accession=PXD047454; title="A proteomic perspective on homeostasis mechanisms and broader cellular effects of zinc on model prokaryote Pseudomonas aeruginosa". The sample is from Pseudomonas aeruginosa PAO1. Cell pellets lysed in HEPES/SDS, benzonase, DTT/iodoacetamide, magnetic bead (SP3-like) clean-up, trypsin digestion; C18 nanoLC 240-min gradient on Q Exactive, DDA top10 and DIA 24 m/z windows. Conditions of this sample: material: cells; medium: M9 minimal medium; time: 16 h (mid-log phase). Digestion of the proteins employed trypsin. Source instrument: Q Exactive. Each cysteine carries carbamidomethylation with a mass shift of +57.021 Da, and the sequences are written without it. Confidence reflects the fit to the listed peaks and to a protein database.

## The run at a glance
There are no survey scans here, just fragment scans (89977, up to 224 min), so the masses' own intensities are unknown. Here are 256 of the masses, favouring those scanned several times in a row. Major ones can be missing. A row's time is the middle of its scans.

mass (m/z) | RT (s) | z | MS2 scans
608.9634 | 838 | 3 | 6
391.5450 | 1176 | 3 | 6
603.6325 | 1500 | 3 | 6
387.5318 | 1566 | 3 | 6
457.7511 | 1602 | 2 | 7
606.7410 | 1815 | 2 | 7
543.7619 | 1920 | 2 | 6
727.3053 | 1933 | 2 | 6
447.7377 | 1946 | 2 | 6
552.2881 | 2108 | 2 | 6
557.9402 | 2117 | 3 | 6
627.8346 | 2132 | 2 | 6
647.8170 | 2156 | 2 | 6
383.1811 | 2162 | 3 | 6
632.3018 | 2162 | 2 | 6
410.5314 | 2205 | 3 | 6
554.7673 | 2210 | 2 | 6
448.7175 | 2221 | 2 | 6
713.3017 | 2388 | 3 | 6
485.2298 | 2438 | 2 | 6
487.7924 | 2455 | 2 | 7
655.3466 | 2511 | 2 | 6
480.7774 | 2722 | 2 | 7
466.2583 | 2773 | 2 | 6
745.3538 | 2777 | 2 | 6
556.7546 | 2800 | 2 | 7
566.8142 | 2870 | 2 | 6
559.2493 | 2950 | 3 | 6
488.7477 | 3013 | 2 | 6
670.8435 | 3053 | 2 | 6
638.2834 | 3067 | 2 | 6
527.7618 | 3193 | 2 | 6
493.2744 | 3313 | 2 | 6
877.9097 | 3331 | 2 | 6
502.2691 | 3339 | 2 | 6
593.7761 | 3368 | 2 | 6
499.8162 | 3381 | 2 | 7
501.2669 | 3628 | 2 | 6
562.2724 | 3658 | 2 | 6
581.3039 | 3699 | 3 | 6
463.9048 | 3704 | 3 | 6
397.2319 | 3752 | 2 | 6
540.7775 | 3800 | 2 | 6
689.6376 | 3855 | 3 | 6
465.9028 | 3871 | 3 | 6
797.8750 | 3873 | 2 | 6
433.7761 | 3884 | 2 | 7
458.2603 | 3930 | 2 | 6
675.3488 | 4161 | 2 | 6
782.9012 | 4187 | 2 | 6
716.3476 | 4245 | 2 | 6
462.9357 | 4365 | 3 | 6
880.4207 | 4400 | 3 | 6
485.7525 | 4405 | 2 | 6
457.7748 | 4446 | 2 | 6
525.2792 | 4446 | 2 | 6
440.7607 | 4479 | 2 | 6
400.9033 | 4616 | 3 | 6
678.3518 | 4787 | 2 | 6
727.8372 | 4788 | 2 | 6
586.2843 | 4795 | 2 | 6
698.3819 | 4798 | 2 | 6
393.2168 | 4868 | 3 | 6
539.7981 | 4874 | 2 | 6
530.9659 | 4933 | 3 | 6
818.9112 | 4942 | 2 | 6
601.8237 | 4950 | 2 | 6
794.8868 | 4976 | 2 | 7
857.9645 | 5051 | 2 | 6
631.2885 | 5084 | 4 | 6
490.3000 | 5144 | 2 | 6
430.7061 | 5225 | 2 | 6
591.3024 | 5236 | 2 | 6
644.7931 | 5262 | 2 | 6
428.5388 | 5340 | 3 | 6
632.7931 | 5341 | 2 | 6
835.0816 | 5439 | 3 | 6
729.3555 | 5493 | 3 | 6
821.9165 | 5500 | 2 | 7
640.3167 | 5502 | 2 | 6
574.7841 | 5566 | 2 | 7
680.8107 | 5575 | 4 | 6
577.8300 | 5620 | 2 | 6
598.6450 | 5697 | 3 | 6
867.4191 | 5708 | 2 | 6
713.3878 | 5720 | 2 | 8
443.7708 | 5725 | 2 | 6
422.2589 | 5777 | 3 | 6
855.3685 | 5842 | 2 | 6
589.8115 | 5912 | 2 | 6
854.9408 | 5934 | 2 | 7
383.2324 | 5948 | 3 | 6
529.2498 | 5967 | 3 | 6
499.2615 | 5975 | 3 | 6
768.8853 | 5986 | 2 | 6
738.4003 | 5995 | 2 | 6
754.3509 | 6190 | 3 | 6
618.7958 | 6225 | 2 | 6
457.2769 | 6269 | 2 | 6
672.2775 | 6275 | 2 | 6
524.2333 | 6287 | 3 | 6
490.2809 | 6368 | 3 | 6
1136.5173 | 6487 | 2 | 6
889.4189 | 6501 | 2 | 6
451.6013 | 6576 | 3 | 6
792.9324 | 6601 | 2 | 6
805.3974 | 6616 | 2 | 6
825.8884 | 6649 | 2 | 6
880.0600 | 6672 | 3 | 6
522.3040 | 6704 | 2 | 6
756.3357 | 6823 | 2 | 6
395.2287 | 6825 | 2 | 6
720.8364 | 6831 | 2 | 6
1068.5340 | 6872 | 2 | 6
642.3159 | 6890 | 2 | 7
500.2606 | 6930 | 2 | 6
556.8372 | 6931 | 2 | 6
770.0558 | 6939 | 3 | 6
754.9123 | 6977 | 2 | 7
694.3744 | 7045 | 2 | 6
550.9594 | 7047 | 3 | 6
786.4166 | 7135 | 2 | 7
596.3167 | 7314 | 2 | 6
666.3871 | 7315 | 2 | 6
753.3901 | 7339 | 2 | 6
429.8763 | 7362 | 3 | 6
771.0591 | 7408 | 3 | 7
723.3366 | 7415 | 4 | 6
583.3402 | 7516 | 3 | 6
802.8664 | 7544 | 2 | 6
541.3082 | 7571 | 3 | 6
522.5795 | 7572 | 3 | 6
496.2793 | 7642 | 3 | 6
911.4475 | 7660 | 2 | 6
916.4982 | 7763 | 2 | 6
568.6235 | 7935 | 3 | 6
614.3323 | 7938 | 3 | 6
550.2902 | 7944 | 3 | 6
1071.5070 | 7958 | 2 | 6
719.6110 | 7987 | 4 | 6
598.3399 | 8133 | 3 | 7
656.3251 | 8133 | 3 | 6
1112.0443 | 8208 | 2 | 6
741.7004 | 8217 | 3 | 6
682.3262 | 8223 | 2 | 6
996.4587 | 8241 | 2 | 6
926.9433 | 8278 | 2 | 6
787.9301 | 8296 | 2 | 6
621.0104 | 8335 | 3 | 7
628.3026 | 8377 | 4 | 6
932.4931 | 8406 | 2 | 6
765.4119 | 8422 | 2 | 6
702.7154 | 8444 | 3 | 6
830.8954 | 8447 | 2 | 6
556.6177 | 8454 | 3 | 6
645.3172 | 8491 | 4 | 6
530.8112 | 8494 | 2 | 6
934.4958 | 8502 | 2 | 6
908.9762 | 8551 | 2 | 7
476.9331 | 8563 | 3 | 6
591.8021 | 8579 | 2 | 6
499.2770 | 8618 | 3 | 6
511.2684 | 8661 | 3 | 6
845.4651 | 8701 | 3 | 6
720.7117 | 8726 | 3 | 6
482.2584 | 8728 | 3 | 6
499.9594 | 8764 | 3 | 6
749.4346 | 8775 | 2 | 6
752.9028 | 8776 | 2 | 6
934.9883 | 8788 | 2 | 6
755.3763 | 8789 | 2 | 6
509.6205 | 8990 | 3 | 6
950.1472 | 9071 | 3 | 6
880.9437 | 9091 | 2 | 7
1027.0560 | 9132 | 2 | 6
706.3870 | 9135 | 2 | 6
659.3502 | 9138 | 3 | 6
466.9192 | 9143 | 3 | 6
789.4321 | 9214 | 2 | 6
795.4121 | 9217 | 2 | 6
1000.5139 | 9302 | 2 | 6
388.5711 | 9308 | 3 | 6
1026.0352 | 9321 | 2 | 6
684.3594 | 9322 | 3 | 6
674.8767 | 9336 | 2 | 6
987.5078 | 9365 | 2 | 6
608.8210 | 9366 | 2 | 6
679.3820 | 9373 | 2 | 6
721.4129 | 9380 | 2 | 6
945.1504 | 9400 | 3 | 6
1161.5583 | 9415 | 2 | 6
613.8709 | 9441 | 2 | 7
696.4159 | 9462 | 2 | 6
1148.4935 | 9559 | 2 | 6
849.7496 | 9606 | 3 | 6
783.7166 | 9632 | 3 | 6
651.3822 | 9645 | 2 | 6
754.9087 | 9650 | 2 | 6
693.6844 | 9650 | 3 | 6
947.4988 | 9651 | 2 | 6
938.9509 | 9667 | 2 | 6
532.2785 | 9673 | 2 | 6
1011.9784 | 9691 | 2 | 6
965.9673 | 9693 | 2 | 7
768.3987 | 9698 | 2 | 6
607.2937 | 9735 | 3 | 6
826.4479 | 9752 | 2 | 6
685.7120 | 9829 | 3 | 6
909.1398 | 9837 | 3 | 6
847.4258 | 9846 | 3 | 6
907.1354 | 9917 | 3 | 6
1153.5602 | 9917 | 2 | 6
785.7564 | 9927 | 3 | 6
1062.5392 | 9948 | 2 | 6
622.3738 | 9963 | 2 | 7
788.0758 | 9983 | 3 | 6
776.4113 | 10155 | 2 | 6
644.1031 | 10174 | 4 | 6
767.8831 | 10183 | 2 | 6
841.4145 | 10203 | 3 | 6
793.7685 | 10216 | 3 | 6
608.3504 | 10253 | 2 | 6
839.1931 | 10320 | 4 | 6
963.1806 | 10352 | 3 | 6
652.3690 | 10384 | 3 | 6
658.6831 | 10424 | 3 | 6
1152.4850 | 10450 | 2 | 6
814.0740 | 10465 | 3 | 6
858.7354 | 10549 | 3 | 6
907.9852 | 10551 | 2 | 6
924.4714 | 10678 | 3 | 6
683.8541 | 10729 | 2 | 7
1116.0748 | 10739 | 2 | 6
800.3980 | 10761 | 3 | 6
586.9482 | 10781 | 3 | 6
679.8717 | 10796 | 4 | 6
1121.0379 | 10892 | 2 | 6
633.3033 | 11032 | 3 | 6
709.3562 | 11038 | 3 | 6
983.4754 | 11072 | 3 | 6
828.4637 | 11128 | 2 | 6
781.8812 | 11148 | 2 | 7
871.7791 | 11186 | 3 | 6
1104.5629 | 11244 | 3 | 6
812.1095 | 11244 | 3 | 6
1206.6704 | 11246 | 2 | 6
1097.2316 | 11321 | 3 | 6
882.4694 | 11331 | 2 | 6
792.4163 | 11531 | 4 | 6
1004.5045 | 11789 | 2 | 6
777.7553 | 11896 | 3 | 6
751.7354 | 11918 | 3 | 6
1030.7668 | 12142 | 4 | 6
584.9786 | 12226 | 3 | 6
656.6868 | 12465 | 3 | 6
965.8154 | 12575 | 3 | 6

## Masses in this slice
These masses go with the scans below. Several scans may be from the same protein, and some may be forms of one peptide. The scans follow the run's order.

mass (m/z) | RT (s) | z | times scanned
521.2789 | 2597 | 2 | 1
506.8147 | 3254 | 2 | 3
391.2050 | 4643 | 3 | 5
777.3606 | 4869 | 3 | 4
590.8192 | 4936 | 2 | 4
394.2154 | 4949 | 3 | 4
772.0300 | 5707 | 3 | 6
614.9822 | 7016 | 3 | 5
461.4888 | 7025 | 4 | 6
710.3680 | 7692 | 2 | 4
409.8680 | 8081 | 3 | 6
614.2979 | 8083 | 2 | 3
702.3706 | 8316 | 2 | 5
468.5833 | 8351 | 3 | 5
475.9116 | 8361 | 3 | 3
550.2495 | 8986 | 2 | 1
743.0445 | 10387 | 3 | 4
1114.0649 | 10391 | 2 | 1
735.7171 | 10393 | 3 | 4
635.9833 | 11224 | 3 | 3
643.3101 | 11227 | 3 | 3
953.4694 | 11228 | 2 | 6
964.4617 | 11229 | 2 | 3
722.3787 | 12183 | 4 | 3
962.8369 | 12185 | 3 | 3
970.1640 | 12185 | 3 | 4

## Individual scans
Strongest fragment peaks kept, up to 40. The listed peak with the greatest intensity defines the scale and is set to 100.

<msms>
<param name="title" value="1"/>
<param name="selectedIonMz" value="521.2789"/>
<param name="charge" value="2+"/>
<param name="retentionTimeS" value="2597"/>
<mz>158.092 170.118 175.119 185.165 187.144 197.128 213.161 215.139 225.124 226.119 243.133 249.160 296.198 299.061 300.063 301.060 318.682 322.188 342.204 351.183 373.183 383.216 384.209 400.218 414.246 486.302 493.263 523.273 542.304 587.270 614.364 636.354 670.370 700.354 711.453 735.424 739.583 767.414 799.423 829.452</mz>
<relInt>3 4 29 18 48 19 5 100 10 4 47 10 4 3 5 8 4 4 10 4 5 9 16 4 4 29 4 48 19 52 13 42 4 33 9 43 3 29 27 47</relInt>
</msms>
Annotated peaks: y1-NH3+ 158.09, y1+ 175.12, int. IV-CO 185.17, int. IV 213.16, a2+ 215.14, b2-H2O+ 225.12, b2+ 243.13, b3+ 342.20, y3+ 383.22, y7++ 400.22, y5-CH4SO+ 523.27, y5+ 587.27, y6-CH4SO+ 636.35, y6+ 700.35, y7-CH4SO+ 735.42, y7+ 799.42
First choice: EIVIGM[Oxidation]AHR
Match probability: 99%
From: 2-oxoglutarate dehydrogenase E1 component (sucA, Q9I3D3)

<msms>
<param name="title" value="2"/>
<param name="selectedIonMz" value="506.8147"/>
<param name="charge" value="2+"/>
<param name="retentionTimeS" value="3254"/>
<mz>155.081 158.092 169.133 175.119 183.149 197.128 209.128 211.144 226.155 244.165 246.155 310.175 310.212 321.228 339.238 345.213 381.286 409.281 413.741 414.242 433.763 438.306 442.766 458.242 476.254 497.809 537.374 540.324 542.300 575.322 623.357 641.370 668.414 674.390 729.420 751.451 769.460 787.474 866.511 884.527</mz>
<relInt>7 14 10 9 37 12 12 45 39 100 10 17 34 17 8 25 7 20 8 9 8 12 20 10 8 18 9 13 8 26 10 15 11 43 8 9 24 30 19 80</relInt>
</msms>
Annotated peaks: b2-NH3+ 209.13, b4-NH3++ 211.14, b2+ 226.16, y2+ 244.17, int. PLV 310.21, b3-H2O+ 321.23, b3+ 339.24, y3+ 345.21, int. PLVV 409.28, b8++ 433.76, b4+ 438.31, y8++ 442.77, y4-H2O+ 458.24, y4+ 476.25, prec-H2O++ 497.81, b5+ 537.37, int. PLVVM 540.32, y5+ 575.32, int. PLVVMT 641.37, b6+ 668.41, y6+ 674.39, b7-H2O+ 751.45, b7+ 769.46, y7+ 787.47, b8+ 866.51, y8+ 884.53
First choice: KPLVVMTPK
Match probability: 99%
From: 2-oxoglutarate dehydrogenase E1 component (sucA, Q9I3D3)

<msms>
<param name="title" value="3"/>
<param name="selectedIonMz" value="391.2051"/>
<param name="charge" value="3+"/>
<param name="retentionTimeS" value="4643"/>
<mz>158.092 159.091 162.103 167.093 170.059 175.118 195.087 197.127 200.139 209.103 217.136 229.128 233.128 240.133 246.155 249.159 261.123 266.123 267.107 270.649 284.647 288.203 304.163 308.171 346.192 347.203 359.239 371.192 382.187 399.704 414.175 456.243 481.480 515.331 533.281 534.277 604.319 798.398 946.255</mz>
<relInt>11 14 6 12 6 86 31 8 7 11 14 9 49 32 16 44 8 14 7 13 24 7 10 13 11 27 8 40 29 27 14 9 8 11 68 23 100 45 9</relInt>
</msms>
Annotated peaks: y1-NH3+ 158.09, imm(W) 159.09, int. GH-CO 167.09, y1+ 175.12, int. GH 195.09, int. HA 209.10, y2-NH3+ 229.13, a2+ 233.13, y2+ 246.16, b2+ 261.12, int. GHA 266.12, b5++ 284.65, int. LGH 308.17, y3+ 347.20, y6++ 371.19, y7++ 399.70, y8++ 456.24, y4+ 533.28, y5+ 604.32, y7+ 798.40
First choice: PYLGHAWTAR
Match probability: 99%
From: 2-oxoglutarate dehydrogenase E1 component (sucA, Q9I3D3)

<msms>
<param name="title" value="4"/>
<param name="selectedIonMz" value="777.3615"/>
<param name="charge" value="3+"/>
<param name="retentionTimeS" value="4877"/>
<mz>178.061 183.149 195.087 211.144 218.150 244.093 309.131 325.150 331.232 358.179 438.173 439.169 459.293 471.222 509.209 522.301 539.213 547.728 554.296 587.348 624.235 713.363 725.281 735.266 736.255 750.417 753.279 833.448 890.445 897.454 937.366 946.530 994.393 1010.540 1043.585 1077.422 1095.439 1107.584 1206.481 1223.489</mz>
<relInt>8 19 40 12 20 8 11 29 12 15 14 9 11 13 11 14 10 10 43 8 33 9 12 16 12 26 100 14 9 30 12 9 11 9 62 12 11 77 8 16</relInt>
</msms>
Annotated peaks: int. PL-CO 183.15, b2+ 195.09, int. PL 211.14, y2+ 218.15, int. NE 244.09, b3+ 309.13, y3+ 331.23, int. PLM[Oxidation] 358.18, b4+ 438.17, y4+ 459.29, int. PSGTQ 471.22, b5+ 509.21, y9-CH4SO++ 522.30, b11-H2O++ 539.21, y9++ 554.30, y5+ 587.35, b6+ 624.24, a7+ 725.28, b7-H2O+ 735.27, b7-NH3+ 736.26, y6+ 750.42, b7+ 753.28, y7-CH4SO+ 833.45, y7+ 897.45, b9+ 937.37, y8-CH4SO+ 946.53, b10+ 994.39, y8+ 1010.54, y9-CH4SO+ 1043.59, b11-H2O+ 1077.42, b11+ 1095.44, y9+ 1107.58, b12-NH3+ 1206.48, b12+ 1223.49
First choice: GHNEADEPSGTQPLM[Oxidation]YQQIAK
Match probability: 99%
From: 2-oxoglutarate dehydrogenase E1 component (sucA, Q9I3D3)

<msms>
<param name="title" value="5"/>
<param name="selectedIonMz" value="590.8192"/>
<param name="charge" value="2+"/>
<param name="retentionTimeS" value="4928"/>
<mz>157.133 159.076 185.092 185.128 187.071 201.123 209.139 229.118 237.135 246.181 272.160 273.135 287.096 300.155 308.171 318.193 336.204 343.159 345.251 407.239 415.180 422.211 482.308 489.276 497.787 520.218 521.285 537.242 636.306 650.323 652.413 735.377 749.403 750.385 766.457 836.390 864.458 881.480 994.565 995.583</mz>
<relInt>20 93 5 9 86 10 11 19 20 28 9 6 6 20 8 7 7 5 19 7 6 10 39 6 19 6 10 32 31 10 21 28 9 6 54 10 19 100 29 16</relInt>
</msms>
Annotated peaks: int. AL-CO 157.13, a2+ 159.08, int. AL 185.13, b2+ 187.07, int. LD-CO 201.12, int. HV-CO 209.14, int. LD 229.12, int. HV 237.14, y2+ 246.18, a3+ 272.16, int. DNG 287.10, b3+ 300.16, int. GLH 308.17, y6-NH3++ 318.19, int. HVV 336.20, int. LDN 343.16, y3+ 345.25, int. GLHV 407.24, b4+ 415.18, int. NGLH 422.21, y4+ 482.31, y9-NH3++ 489.28, y9++ 497.79, y6+ 652.41, y7+ 766.46, b8+ 836.39, y8-NH3+ 864.46, y8+ 881.48, y9+ 994.57
First choice: DALDNGLHVVK
Match probability: 99%
From: 2-oxoglutarate dehydrogenase E1 component (sucA, Q9I3D3)

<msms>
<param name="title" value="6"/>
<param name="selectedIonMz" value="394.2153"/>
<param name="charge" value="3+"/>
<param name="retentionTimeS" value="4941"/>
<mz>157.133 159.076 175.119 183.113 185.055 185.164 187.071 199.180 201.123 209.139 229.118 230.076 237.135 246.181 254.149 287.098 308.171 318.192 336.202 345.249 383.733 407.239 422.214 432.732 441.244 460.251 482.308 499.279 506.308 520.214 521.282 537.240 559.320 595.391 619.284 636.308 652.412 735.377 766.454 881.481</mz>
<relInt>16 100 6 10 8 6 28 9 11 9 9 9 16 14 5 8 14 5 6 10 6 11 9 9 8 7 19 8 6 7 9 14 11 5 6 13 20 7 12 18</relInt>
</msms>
Same neutral mass as scan 5, in a different charge state and at about the same time. Recurring here: scan 5's b2+, y2+, y3+, y4+, y6+, y7+ and y8+.
Annotated peaks: a2+ 159.08, b2+ 187.07, int. LD-CO 201.12, int. HV-CO 209.14, int. LD 229.12, int. DN 230.08, int. HV 237.14, y2+ 246.18, int. DNG 287.10, int. GLH 308.17, int. HVV 336.20, y3+ 345.25, y7++ 383.73, int. GLHV 407.24, int. NGLH 422.21, y8-NH3++ 432.73, y8++ 441.24, y4+ 482.31, y5+ 595.39, y6+ 652.41, y7+ 766.45, y8+ 881.48
First choice: DALDNGLHVVK
Match probability: 99%
From: 2-oxoglutarate dehydrogenase E1 component (sucA, Q9I3D3)

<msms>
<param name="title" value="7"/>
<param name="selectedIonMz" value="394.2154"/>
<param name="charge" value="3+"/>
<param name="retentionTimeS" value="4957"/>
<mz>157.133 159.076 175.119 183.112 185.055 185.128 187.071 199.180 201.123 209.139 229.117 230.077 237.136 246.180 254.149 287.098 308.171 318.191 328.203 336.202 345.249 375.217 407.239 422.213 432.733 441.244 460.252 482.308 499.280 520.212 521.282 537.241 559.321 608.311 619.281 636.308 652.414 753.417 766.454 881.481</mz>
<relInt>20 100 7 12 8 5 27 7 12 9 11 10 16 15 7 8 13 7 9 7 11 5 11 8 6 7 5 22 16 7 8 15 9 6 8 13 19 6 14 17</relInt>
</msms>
Same precursor as scan 6 and at about the same time. Shared peaks include scan 6's b2+, y2+, y3+, y4+, y6+, y7+, y8+ and y8++.
Annotated peaks: int. AL-CO 157.13, a2+ 159.08, int. AL 185.13, b2+ 187.07, int. LD-CO 201.12, int. HV-CO 209.14, int. LD 229.12, int. DN 230.08, int. HV 237.14, y2+ 246.18, int. DNG 287.10, int. GLH 308.17, int. HVV 336.20, y3+ 345.25, y7-NH3++ 375.22, int. GLHV 407.24, int. NGLH 422.21, y8-NH3++ 432.73, y8++ 441.24, y4+ 482.31, y6+ 652.41, y7+ 766.45, y8+ 881.48
First choice: DALDNGLHVVK
Match probability: 99%
From: 2-oxoglutarate dehydrogenase E1 component (sucA, Q9I3D3)

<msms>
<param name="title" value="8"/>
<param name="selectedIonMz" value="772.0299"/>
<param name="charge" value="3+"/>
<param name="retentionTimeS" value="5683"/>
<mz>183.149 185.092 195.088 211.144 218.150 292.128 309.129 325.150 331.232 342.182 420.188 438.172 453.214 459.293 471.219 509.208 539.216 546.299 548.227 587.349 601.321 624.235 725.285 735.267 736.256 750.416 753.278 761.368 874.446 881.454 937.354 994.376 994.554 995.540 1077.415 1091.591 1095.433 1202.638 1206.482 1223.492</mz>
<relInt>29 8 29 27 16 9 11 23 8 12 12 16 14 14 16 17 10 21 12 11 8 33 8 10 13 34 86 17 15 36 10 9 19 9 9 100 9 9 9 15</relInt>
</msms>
Relative to scan 4, the neutral mass is about 15.99 Da lighter. The peaks in common include that scan's b10+, b11+, b12+, y2+, y3+, y4+, y5+ and y6+. Shifted by that mass, divided by the ion's charge: scan 4's y7+ to 881.45, y9+ to 1091.59, y9++ to 546.30.
Annotated peaks: int. PL-CO 183.15, int. PS 185.09, b2+ 195.09, int. PL 211.14, y2+ 218.15, int. YQ 292.13, b3+ 309.13, y3+ 331.23, int. PLM 342.18, int. YQQ 420.19, b4+ 438.17, y4+ 459.29, int. PSGTQ 471.22, b5+ 509.21, b11-H2O++ 539.22, y9++ 546.30, b11++ 548.23, y5+ 587.35, b6+ 624.24, a7+ 725.29, b7-H2O+ 735.27, b7-NH3+ 736.26, y6+ 750.42, b7+ 753.28, int. PLMYQQ 761.37, y7+ 881.45, b9+ 937.35, b10+ 994.38, b11-H2O+ 1077.42, y9+ 1091.59, b11+ 1095.43, y10-NH3+ 1202.64, b12-NH3+ 1206.48, b12+ 1223.49
First choice: GHNEADEPSGTQPLMYQQIAK
Match probability: 99%
From: 2-oxoglutarate dehydrogenase E1 component (sucA, Q9I3D3)

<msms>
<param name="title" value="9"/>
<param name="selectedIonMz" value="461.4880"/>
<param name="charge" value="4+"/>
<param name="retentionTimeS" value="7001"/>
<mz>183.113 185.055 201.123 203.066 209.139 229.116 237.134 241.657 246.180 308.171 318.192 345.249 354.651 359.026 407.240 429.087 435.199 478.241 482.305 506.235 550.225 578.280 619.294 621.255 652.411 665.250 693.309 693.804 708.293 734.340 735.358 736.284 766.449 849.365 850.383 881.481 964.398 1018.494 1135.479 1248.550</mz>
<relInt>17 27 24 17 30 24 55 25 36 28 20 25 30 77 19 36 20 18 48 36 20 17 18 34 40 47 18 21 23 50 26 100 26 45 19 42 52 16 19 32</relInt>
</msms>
Compared with scan 7, the neutral mass is about 662.30 Da heavier. Recurring here: scan 7's y2+, y3+, y4+, y6+, y7+ and y8+. Shifted by that mass: that scan's b2+ to 849.37 (b7+ here).
Annotated peaks: a2+ 201.12, b2+ 229.12, y4++ 241.66, y2+ 246.18, int. GLH 308.17, y6-NH3++ 318.19, y3+ 345.25, int. GLHV 407.24, int. DYR 435.20, y4+ 482.31, int. YRDA 506.24, int. DDYR 550.23, y6+ 652.41, y7+ 766.45, b7+ 849.37, y8+ 881.48, b11+ 1248.55
First choice: IDDYRDALDNGLHVVK
Match probability: 99%
From: 2-oxoglutarate dehydrogenase E1 component (sucA, Q9I3D3)

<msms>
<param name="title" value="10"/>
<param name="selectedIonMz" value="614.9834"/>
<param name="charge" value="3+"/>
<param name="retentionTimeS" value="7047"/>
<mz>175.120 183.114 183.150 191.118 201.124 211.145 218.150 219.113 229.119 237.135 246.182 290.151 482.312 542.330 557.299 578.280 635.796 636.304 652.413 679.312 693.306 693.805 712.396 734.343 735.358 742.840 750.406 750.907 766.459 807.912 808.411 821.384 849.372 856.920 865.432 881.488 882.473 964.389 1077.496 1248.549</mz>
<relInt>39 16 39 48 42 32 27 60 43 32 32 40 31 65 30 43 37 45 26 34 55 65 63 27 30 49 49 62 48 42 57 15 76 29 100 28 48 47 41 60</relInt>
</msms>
Same neutral mass as scan 9, at another charge. Recurring here: that scan's b2+, b7+, b11+, y2+, y4+, y6+, y7+ and y8+.
Annotated peaks: a2+ 201.12, b2+ 229.12, y2+ 246.18, y4+ 482.31, y6+ 652.41, y13++ 750.41, y13++ iso1 750.91, y7+ 766.46, y14++ 807.91, y14++ iso1 808.41, a7+ 821.38, b7+ 849.37, y15-NH3++ 856.92, y15++ 865.43, y8+ 881.49, b9+ 1077.50, b11+ 1248.55
First choice: IDDYRDALDNGLHVVK
Match probability: 99%
From: 2-oxoglutarate dehydrogenase E1 component (sucA, Q9I3D3)

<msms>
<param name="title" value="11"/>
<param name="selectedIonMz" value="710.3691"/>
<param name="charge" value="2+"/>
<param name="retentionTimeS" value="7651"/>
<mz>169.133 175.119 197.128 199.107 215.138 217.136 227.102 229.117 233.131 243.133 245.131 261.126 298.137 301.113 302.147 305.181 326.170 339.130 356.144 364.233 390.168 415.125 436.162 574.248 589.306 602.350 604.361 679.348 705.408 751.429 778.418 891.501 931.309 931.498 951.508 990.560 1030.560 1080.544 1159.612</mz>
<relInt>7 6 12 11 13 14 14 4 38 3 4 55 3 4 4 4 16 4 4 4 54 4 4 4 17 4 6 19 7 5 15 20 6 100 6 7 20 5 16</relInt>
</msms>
Annotated peaks: y1+ 175.12, b2-CH4SO+ 197.13, int. PE-CO 199.11, int. LE-CO 215.14, int. PE 227.10, int. EV 229.12, a2+ 233.13, int. LE 243.13, b2+ 261.13, b3-CH4SO+ 326.17, b3+ 390.17, y6+ 705.41, y8+ 931.50, y9+ 1030.56, y10+ 1159.61
First choice: M[Oxidation]LEVPEGFVVQR
Match probability: 90%
From: 2-oxoglutarate dehydrogenase E1 component (sucA, Q9I3D3)
Probable second peptide in the scan: QGDMVLVGINYGR/2 at m/z 711.37, with b3+ 301.11, y6+ 679.35, y7+ 778.42, y8+ 891.50

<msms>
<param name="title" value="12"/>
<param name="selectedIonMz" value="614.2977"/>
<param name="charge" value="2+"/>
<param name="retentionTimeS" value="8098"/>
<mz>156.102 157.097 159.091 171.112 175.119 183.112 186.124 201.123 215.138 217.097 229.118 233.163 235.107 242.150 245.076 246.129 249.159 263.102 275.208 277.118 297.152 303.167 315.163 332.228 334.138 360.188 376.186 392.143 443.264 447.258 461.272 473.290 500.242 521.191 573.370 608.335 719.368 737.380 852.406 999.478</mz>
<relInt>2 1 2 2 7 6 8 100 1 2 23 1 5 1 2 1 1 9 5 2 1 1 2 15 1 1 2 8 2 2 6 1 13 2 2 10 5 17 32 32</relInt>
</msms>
Annotated peaks: int. GK 186.12, a2+ 201.12, b2+ 229.12, int. FD-CO 235.11, int. DE 245.08, int. FD 263.10, y2+ 275.21, int. EF 277.12, int. EGK-H2O 297.15, int. EGK 315.16, y3+ 332.23, int. FEG 334.14, y6-H2O++ 360.19, b3+ 376.19, int. FDE 392.14, y4-H2O+ 443.26, y4+ 461.27, y8++ 500.24, int. DEFE 521.19, y5+ 608.34, y6-H2O+ 719.37, y6+ 737.38, y7+ 852.41, y8+ 999.48
First choice: DLFDEFEGKK
Match probability: 99%
From: 2-oxoglutarate dehydrogenase E1 component (sucA, Q9I3D3)

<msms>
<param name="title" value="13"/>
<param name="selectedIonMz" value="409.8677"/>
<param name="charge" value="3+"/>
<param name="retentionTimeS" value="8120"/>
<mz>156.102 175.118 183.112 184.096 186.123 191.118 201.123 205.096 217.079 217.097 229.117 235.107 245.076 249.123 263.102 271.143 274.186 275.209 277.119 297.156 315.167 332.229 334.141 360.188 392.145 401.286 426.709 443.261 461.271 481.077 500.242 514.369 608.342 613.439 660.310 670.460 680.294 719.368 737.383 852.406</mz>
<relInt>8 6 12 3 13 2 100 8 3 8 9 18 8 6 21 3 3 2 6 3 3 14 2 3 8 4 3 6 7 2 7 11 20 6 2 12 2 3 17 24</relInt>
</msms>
Same neutral mass as scan 12, at another charge and at about the same time. Shared peaks include that scan's b2+, y2+, y3+, y4+, y5+, y6+, y7+ and y8++.
Annotated peaks: int. GK 186.12, a2+ 201.12, int. DE-CO 217.08, b2+ 229.12, int. FD-CO 235.11, int. DE 245.08, int. EF-CO 249.12, int. FD 263.10, y2+ 275.21, int. EF 277.12, int. EGK-H2O 297.16, int. EGK 315.17, y3+ 332.23, int. FEG 334.14, y6-H2O++ 360.19, int. FDE 392.15, y7++ 426.71, y4-H2O+ 443.26, y4+ 461.27, y8++ 500.24, y5+ 608.34, y6-H2O+ 719.37, y6+ 737.38, y7+ 852.41
First choice: DLFDEFEGKK
Match probability: 99%
From: 2-oxoglutarate dehydrogenase E1 component (sucA, Q9I3D3)

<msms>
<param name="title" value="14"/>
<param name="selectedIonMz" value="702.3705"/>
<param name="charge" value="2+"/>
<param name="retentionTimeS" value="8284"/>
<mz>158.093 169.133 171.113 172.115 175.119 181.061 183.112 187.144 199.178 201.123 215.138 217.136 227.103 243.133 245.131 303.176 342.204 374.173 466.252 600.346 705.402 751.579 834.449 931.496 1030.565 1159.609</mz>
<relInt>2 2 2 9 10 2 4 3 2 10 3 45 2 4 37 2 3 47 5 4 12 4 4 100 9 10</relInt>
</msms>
Against scan 11, the neutral mass is about 16.00 Da lighter. The peaks in common include scan 11's y1+, y6+, y8+, y9+ and y10+. Moved by the same mass: scan 11's b2+ to 245.13, b3+ to 374.17.
Annotated peaks: y1-NH3+ 158.09, y1+ 175.12, int. LE-CO 215.14, a2+ 217.14, int. PE 227.10, int. LE 243.13, b2+ 245.13, y2+ 303.18, int. LEV 342.20, b3+ 374.17, y8++ 466.25, y6+ 705.40, y7+ 834.45, y8+ 931.50, y9+ 1030.57, y10+ 1159.61
First choice: MLEVPEGFVVQR
Match probability: 99%
From: 2-oxoglutarate dehydrogenase E1 component (sucA, Q9I3D3)

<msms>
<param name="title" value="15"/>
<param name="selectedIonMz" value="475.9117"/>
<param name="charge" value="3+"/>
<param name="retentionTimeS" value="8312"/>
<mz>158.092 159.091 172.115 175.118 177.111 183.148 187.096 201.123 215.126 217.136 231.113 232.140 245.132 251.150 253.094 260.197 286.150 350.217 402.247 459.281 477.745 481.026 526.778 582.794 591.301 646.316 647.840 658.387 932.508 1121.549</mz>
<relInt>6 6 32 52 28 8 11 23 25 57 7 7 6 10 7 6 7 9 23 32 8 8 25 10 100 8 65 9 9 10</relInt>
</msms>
Annotated peaks: y1-NH3+ 158.09, y1+ 175.12, a2+ 217.14, b2+ 245.13, y2-NH3+ 286.15, y3+ 402.25, y9++ 526.78, y10-NH3++ 582.79, y10++ 591.30, y11++ 647.84
First choice: MLEVPEGFVVQR plus a sodium ion in place of a proton (+21.982 Da), site not determined
Match probability: 40%
Next best: anything else (confidence 60%)
From: 2-oxoglutarate dehydrogenase E1 component (sucA, Q9I3D3), if the peptide is right

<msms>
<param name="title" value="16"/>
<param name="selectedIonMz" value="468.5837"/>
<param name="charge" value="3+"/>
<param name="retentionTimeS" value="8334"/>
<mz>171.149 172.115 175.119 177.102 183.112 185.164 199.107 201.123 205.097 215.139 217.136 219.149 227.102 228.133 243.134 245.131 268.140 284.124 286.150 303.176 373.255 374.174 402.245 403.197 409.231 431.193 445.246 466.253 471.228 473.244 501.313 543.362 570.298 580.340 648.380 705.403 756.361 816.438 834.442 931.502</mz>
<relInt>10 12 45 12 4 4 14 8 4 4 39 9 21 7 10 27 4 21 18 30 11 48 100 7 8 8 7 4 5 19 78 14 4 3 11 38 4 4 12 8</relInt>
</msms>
The same neutral mass as scan 14, in a different charge state. Shared peaks include that scan's b2+, b3+, y1+, y2+, y6+, y7+, y8+ and y8++.
Annotated peaks: y1+ 175.12, int. GF-CO 177.10, int. PE-CO 199.11, int. GF 205.10, int. LE-CO 215.14, a2+ 217.14, int. PE 227.10, int. VQ 228.13, int. LE 243.13, b2+ 245.13, int. PEG 284.12, y2-NH3+ 286.15, y2+ 303.18, b3+ 374.17, y3+ 402.25, int. PEGF 431.19, a4+ 445.25, y8++ 466.25, b4+ 473.24, y4+ 501.31, b5+ 570.30, y5+ 648.38, y6+ 705.40, b7+ 756.36, y7-H2O+ 816.44, y7+ 834.44, y8+ 931.50
First choice: MLEVPEGFVVQR
Match probability: 99%
From: 2-oxoglutarate dehydrogenase E1 component (sucA, Q9I3D3)

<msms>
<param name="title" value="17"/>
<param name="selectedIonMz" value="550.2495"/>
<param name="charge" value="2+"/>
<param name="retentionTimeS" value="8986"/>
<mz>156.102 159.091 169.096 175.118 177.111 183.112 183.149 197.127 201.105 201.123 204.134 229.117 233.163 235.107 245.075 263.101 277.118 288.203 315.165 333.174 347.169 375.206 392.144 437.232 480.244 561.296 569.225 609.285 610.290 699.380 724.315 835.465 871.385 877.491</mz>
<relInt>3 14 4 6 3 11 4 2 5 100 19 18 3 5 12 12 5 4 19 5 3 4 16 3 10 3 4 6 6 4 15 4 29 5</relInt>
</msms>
Compared with scan 12, the neutral mass is about 128.10 Da lighter. Shared peaks include scan 12's b2+. Shifted by that mass: that scan's y3+ to 204.13 (y2+ here), y4+ to 333.17 (y3+ here), y5+ to 480.24 (y4+ here), y6+ to 609.29 (y5+ here), y7+ to 724.32 (y6+ here).
Annotated peaks: a2+ 201.12, y2+ 204.13, b2+ 229.12, int. FD-CO 235.11, int. DE 245.08, int. FD 263.10, int. EF 277.12, y3-H2O+ 315.17, y3+ 333.17, int. FDE 392.14, y4+ 480.24, y5+ 609.29, y6+ 724.32, y7+ 871.39
First choice: DLFDEFEGK
Match probability: 99%
From: 2-oxoglutarate dehydrogenase E1 component (sucA, Q9I3D3)

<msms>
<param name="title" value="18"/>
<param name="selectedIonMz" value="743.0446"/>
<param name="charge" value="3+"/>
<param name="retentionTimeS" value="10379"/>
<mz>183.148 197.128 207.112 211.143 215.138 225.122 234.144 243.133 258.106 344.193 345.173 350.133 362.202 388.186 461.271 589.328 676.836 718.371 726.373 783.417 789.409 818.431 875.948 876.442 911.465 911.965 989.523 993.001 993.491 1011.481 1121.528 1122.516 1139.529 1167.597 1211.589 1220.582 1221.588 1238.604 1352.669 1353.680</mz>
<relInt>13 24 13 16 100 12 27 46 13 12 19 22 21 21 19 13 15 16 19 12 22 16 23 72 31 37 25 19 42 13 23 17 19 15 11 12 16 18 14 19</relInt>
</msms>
Annotated peaks: -
First choice: unassigned

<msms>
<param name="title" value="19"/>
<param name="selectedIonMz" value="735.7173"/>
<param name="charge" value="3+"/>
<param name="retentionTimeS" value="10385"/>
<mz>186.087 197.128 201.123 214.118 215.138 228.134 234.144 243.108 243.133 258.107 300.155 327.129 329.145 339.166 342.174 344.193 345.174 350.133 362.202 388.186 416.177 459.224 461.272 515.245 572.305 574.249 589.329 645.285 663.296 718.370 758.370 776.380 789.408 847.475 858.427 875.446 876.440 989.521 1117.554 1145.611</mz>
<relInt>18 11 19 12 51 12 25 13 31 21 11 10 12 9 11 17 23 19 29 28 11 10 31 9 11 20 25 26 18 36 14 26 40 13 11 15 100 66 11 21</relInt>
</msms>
Annotated peaks: int. NA 186.09, int. LS 201.12, int. VN 214.12, a2+ 215.14, int. QV 228.13, y2+ 234.14, int. NAG 243.11, b2+ 243.13, int. EQ 258.11, int. DAL 300.16, int. AEQ 329.15, int. VNAG 342.17, y3-H2O+ 344.19, y3-NH3+ 345.17, int. YAD 350.13, y3+ 362.20, b3-H2O+ 388.19, int. SAEQ 416.18, b4-H2O+ 459.22, y4+ 461.27, y5-NH3+ 572.31, b5-H2O+ 574.25, y5+ 589.33, b6-H2O+ 645.29, b6+ 663.30, y6+ 718.37, b7-H2O+ 758.37, b7+ 776.38, y7+ 789.41, y8-H2O+ 858.43, b8+ 875.45, y8+ 876.44, y9+ 989.52, b11+ 1117.55, y11+ 1145.61
First choice: ELYADALVNAGVLSAEQVQSK
Match probability: 99%
From: 2-oxoglutarate dehydrogenase E1 component (sucA, Q9I3D3)

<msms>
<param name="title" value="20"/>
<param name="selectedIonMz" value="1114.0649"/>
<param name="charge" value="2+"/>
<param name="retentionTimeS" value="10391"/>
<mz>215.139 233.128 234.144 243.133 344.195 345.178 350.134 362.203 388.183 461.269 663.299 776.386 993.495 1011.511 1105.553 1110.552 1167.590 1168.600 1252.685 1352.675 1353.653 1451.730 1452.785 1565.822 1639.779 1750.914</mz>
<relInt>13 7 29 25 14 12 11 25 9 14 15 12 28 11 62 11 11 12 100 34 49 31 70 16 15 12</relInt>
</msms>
Compared with scan 19, this peptide measures about 21.99 Da heavier. Recurring here: scan 19's b2+, b6+, b7+, y2+, y3+ and y4+. Shifted by that mass: that scan's y9+ to 1011.51, y11+ to 1167.59.
Annotated peaks: a2+ 215.14, y2+ 234.14, b2+ 243.13, y3-H2O+ 344.20, y3-NH3+ 345.18, int. YAD 350.13, y3+ 362.20, b3-H2O+ 388.18, y4+ 461.27, b6+ 663.30, b7+ 776.39, y9-H2O+ 993.50, y9+ 1011.51, prec-NH3++ 1105.55, y11+ 1167.59, y11+ iso1 1168.60, y13+ 1352.68, y14+ 1451.73, y17+ 1750.91
First choice: ELYADALVNAGVLSAEQVQSK + a sodium ion in place of a proton (+21.982 Da) (site open)
Match probability: 90%
From: 2-oxoglutarate dehydrogenase E1 component (sucA, Q9I3D3)

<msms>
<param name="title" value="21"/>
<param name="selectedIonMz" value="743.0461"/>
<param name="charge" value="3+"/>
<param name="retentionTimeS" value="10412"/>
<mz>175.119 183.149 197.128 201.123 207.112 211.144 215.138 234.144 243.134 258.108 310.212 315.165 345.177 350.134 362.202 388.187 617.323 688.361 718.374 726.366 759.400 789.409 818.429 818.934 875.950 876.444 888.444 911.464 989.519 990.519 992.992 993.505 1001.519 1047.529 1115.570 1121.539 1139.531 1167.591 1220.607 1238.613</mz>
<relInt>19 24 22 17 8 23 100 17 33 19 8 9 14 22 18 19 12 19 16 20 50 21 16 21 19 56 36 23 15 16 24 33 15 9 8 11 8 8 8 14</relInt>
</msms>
The same neutral mass and time as scan 20, whose b2+, y2+, y3+ and y11+ recur. So it is probably the same peptide, though this scan can't settle it alone.
Annotated peaks: -
First choice: unassigned

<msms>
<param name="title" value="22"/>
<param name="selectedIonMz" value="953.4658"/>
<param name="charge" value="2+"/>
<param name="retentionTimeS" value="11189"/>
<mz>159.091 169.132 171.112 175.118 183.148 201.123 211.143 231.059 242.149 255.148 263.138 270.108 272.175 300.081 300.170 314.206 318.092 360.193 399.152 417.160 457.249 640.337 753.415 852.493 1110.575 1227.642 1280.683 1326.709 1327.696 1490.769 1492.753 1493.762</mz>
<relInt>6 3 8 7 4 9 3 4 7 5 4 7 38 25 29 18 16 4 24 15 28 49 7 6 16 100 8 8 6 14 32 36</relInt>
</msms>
Annotated peaks: y1+ 175.12, int. PL-CO 183.15, int. PL 211.14, b2+ 231.06, int. VY 263.14, b3-H2O+ 300.08, b3+ 318.09, int. YVP 360.19, b4-H2O+ 399.15, b4+ 417.16, y4+ 457.25, y11+ 1227.64, y12+ 1326.71
First choice: DDSVYVPLANLFDGQPR
Match probability: 99%
From: 2-oxoglutarate dehydrogenase E1 component (sucA, Q9I3D3)

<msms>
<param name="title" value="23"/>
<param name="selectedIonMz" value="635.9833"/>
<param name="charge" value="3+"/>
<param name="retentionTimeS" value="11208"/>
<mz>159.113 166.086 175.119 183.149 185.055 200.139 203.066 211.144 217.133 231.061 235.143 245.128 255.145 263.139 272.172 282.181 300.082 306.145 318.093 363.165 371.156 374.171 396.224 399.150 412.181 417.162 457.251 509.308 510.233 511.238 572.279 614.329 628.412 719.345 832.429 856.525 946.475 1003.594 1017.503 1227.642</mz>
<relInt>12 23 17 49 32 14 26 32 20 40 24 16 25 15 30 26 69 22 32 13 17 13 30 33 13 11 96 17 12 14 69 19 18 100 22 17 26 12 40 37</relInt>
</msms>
Same neutral mass as scan 22, in a different charge state and at about the same time. Recurring here: scan 22's b2+, b3+, b4+, y1+, y4+ and y11+.
Annotated peaks: y1+ 175.12, int. PL-CO 183.15, a2+ 203.07, int. PL 211.14, b2+ 231.06, int. VY-CO 235.14, y2-NH3+ 255.15, int. VY 263.14, y2+ 272.17, int. PLA 282.18, b3-H2O+ 300.08, b3+ 318.09, int. PLAN 396.22, b4-H2O+ 399.15, b4+ 417.16, y4+ 457.25, int. PLANL 509.31, y5+ 572.28, y11++ 614.33, y6+ 719.35, y7+ 832.43, y8+ 946.48, y9+ 1017.50, y11+ 1227.64
First choice: DDSVYVPLANLFDGQPR
Match probability: 99%
From: 2-oxoglutarate dehydrogenase E1 component (sucA, Q9I3D3)

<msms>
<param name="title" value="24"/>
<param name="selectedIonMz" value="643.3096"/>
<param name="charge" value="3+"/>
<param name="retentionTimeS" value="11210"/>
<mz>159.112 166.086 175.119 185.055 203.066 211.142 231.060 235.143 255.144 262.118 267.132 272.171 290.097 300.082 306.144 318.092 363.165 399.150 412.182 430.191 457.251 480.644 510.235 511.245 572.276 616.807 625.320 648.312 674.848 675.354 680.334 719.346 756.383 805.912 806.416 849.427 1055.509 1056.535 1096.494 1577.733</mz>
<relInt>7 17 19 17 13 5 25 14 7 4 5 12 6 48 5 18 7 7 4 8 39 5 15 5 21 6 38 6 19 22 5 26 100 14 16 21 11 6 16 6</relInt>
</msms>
Annotated peaks: -
First choice: none found

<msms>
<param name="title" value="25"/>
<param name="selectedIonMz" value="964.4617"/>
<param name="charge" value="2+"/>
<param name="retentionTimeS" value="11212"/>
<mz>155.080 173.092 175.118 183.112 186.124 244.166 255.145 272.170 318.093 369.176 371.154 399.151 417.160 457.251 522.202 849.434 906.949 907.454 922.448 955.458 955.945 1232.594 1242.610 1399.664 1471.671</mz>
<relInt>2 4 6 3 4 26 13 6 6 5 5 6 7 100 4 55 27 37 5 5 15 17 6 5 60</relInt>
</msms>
Annotated peaks: y1+ 175.12, y2-NH3+ 255.15, y2+ 272.17, b3+ 318.09, b4-H2O+ 399.15, b4+ 417.16, y4+ 457.25, y15++ 849.43, y16++ 906.95, y16++ iso1 907.45, prec-H2O++ 955.46, prec-NH3++ 955.95, y11-NH3+ 1232.59, b13+ 1471.67
First choice: DDSVYVPLANLFDGQPR + a sodium ion in place of a proton (+21.982 Da) (site open)
Match probability: 40%
Next best: anything else (confidence 60%)
From: 2-oxoglutarate dehydrogenase E1 component (sucA, Q9I3D3), if the peptide is right

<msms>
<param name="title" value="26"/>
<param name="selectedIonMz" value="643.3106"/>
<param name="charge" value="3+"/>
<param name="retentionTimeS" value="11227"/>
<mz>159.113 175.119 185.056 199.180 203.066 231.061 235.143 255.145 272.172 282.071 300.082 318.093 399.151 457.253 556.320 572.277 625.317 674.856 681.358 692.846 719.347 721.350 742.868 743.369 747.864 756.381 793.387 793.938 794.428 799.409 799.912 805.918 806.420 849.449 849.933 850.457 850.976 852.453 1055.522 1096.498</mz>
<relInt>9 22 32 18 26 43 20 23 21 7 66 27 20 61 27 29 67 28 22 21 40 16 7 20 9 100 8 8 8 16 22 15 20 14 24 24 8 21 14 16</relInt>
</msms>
Annotated peaks: -
First choice: no confident match

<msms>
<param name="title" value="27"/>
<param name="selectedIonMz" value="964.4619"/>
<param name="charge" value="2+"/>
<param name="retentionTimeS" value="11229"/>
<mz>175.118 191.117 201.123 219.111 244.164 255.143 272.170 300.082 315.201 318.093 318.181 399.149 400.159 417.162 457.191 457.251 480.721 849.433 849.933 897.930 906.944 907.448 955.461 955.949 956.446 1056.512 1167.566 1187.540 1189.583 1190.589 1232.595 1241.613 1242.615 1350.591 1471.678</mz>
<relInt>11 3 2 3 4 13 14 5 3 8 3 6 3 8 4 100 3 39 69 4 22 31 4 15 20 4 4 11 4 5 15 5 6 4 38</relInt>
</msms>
Annotated peaks: y1+ 175.12, y2-NH3+ 255.14, y2+ 272.17, b3-H2O+ 300.08, b3+ 318.09, b4-H2O+ 399.15, b4+ 417.16, y4+ 457.25, y15++ 849.43, y15++ iso1 849.93, y16-H2O++ 897.93, y16++ 906.94, y16++ iso1 907.45, prec-H2O++ 955.46, prec-NH3++ 955.95, prec-NH3++ iso1 956.45, b10-H2O+ 1056.51, y11-NH3+ 1232.60, b13+ 1471.68
First choice: DDSVYVPLANLFDGQPR, carrying a sodium ion in place of a proton (+21.982 Da) at an undetermined site
Match probability: 40%
Next best: anything else (confidence 60%)
From: 2-oxoglutarate dehydrogenase E1 component (sucA, Q9I3D3), if the peptide is right

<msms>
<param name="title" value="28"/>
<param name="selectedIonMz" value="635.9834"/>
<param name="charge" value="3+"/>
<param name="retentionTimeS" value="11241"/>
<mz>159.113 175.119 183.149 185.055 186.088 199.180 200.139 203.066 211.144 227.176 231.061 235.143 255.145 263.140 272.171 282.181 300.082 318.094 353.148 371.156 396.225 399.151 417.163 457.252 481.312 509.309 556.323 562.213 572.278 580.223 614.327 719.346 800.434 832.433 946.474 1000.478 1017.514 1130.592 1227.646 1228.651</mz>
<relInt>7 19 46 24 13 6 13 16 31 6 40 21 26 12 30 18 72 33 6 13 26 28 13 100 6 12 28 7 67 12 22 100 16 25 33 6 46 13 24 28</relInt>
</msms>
The same precursor as scan 23. Recurring here: that scan's y4+, y5+, y6+, y7+, y8+, y9+, y11+ and y11++.
Annotated peaks: y1+ 175.12, int. PL-CO 183.15, int. AN 186.09, a2+ 203.07, int. PL 211.14, b2+ 231.06, int. VY-CO 235.14, y2-NH3+ 255.15, int. VY 263.14, y2+ 272.17, int. PLA 282.18, b3-H2O+ 300.08, b3+ 318.09, int. PLAN 396.23, b4-H2O+ 399.15, b4+ 417.16, y4+ 457.25, int. PLANL 509.31, b5-H2O+ 562.21, y5+ 572.28, b5+ 580.22, y11++ 614.33, y6+ 719.35, y7+ 832.43, y8+ 946.47, y9-NH3+ 1000.48, y9+ 1017.51, y10+ 1130.59, y11+ 1227.65, y11+ iso1 1228.65
First choice: DDSVYVPLANLFDGQPR
Match probability: 99%
From: 2-oxoglutarate dehydrogenase E1 component (sucA, Q9I3D3)

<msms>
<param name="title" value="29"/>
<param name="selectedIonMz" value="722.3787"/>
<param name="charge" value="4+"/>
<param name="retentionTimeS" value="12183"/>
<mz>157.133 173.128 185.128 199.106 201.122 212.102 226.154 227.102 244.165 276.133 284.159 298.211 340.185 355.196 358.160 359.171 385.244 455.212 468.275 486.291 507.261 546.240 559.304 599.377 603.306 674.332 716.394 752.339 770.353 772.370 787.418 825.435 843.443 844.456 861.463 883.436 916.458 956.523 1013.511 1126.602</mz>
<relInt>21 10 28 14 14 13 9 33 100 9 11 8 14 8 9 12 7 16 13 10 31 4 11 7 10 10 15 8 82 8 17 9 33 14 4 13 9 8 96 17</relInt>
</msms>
Annotated peaks: a2+ 157.13, int. IS-CO 173.13, b2+ 185.13, int. PE-CO 199.11, int. IS 201.12, y2-H2O+ 226.15, int. PE 227.10, y2+ 244.17, int. FQ 276.13, b3+ 298.21, int. IPE 340.19, int. LED 358.16, b4+ 385.24, int. PEID 455.21, b5-H2O+ 468.28, b5+ 486.29, y9++ 507.26, y5+ 559.30, b6+ 599.38, y6+ 674.33, y7+ 787.42, b8-H2O+ 825.44, b8+ 843.44, y8+ 916.46, b9+ 956.52, y9+ 1013.51, y10+ 1126.60
First choice: LAISTLEDLANGSFQTVIPEIDSLDPK
Match probability: 99%
From: 2-oxoglutarate dehydrogenase E1 component (sucA, Q9I3D3)

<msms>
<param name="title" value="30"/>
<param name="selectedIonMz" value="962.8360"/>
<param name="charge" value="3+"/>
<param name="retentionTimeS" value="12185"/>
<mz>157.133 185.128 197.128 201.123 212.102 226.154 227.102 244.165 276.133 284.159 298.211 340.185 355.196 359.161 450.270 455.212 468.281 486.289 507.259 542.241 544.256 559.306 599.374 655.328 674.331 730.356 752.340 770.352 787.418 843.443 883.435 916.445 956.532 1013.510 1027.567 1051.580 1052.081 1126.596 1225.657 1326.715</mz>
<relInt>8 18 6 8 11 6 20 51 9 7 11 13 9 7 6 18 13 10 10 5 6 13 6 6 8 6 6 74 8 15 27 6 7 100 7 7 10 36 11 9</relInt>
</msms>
The same neutral mass as scan 29, in a different charge state and at about the same time. Shared peaks include scan 29's b9+, y2+, y5+, y6+, y7+, y9+, y9++ and y10+.
Annotated peaks: a2+ 157.13, b2+ 185.13, int. IS 201.12, y2-H2O+ 226.15, int. PE 227.10, y2+ 244.17, int. FQ 276.13, b3+ 298.21, int. IPE 340.19, int. PEID 455.21, b5-H2O+ 468.28, b5+ 486.29, y9++ 507.26, int. PEIDS 542.24, y5+ 559.31, b6+ 599.37, int. PEIDSL 655.33, y6+ 674.33, y7+ 787.42, b8+ 843.44, b9+ 956.53, y9+ 1013.51, b10+ 1027.57, y10+ 1126.60, y11+ 1225.66, y12+ 1326.72
First choice: LAISTLEDLANGSFQTVIPEIDSLDPK
Match probability: 99%
From: 2-oxoglutarate dehydrogenase E1 component (sucA, Q9I3D3)

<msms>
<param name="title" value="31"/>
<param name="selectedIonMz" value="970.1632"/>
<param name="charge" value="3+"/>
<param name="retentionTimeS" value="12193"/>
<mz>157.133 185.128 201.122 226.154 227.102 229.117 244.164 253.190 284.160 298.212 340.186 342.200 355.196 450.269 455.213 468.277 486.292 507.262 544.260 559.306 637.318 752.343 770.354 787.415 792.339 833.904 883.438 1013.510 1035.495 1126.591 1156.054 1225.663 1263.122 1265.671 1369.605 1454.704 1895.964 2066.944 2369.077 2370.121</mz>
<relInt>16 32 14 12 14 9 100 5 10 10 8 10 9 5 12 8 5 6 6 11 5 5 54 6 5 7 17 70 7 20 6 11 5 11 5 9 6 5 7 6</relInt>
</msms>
Annotated peaks: a2+ 157.13, b2+ 185.13, int. IS 201.12, y2-H2O+ 226.15, int. PE 227.10, int. ID 229.12, y2+ 244.16, b3+ 298.21, int. IPE 340.19, int. PEID 455.21, b5-H2O+ 468.28, b5+ 486.29, y9++ 507.26, y5+ 559.31, y7+ 787.42, y9+ 1013.51, y10+ 1126.59, y11+ 1225.66, b14+ 1454.70, b18+ 1895.96
First choice: LAISTLEDLANGSFQTVIPEIDSLDPK, carrying a sodium ion in place of a proton (+21.982 Da) at an undetermined site
Match probability: 40%
Next best: anything else (confidence 60%)
From: 2-oxoglutarate dehydrogenase E1 component (sucA, Q9I3D3), if the peptide is right

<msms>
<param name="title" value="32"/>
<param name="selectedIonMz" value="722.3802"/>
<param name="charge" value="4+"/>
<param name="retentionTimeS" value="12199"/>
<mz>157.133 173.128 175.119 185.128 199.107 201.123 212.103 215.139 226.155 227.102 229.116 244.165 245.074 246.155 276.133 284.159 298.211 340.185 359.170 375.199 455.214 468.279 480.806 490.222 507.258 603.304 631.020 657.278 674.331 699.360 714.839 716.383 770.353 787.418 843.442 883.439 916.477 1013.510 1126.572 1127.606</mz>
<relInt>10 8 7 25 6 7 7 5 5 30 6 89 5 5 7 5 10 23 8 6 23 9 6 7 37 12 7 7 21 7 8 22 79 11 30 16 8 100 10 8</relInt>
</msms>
The same neutral mass as scan 30, in a different charge state and at about the same time. Recurring here: that scan's b2+, b3+, b8+, y2+, y6+, y7+, y9+ and y9++.
Annotated peaks: a2+ 157.13, int. IS-CO 173.13, b2+ 185.13, int. PE-CO 199.11, int. IS 201.12, int. TL 215.14, y2-H2O+ 226.16, int. PE 227.10, int. DL 229.12, y2+ 244.17, int. ED 245.07, int. FQ 276.13, b3+ 298.21, int. IPE 340.19, int. PEID 455.21, b5-H2O+ 468.28, y9++ 507.26, y6+ 674.33, y7+ 787.42, b8+ 843.44, y9+ 1013.51
First choice: LAISTLEDLANGSFQTVIPEIDSLDPK
Match probability: 90%
From: 2-oxoglutarate dehydrogenase E1 component (sucA, Q9I3D3)

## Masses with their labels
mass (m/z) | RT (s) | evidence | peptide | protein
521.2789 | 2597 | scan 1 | EIVIGM[Oxidation]AHR | sucA
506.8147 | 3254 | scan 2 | KPLVVMTPK | sucA
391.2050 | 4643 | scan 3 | PYLGHAWTAR | sucA
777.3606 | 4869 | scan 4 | GHNEADEPSGTQPLM[Oxidation]YQQIAK | sucA
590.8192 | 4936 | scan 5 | DALDNGLHVVK | sucA
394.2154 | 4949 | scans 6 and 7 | DALDNGLHVVK | sucA
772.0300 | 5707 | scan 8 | GHNEADEPSGTQPLMYQQIAK | sucA
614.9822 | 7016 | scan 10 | IDDYRDALDNGLHVVK | sucA
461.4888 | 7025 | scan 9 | IDDYRDALDNGLHVVK | sucA
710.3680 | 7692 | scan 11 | M[Oxidation]LEVPEGFVVQR | sucA
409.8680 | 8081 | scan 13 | DLFDEFEGKK | sucA
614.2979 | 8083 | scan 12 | DLFDEFEGKK | sucA
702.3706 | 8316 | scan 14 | MLEVPEGFVVQR | sucA
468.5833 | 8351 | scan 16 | MLEVPEGFVVQR | sucA
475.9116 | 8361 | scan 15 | MLEVPEGFVVQR with a sodium ion in place of a proton (+21.982 Da) (unlocalised) (only a guess) | sucA, if the peptide is right
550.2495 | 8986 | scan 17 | DLFDEFEGK | sucA
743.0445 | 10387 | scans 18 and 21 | not assigned | -
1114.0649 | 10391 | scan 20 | ELYADALVNAGVLSAEQVQSK with a sodium ion in place of a proton (+21.982 Da); the site is not settled | sucA
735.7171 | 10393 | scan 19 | ELYADALVNAGVLSAEQVQSK | sucA
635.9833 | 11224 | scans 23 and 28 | DDSVYVPLANLFDGQPR | sucA
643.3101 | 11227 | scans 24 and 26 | not assigned | -
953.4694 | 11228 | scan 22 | DDSVYVPLANLFDGQPR | sucA
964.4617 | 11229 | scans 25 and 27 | DDSVYVPLANLFDGQPR plus a sodium ion in place of a proton (+21.982 Da), site not determined (only a guess) | sucA, if the peptide is right
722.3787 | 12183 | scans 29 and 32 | LAISTLEDLANGSFQTVIPEIDSLDPK | sucA
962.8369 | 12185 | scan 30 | LAISTLEDLANGSFQTVIPEIDSLDPK | sucA
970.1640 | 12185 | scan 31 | LAISTLEDLANGSFQTVIPEIDSLDPK + a sodium ion in place of a proton (+21.982 Da) (site open) (only a guess) | sucA, if the peptide is right

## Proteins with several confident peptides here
- Scans 1, 2, 3, 4, 5, 6, 7, 8, 9, 10, 11, 12, 13, 14, 16, 17, 19, 20, 22, 23, 28, 29, 30 and 32: 12 peptides of 2-oxoglutarate dehydrogenase E1 component (sucA, Q9I3D3). These scans cover residues 259-267, 283-292, 465-485, 491-527, 543-552, 569-580, 643-659, 779-787 and 794-820 of its 943 residues. Scans 15, 25, 27 and 31 may belong here too.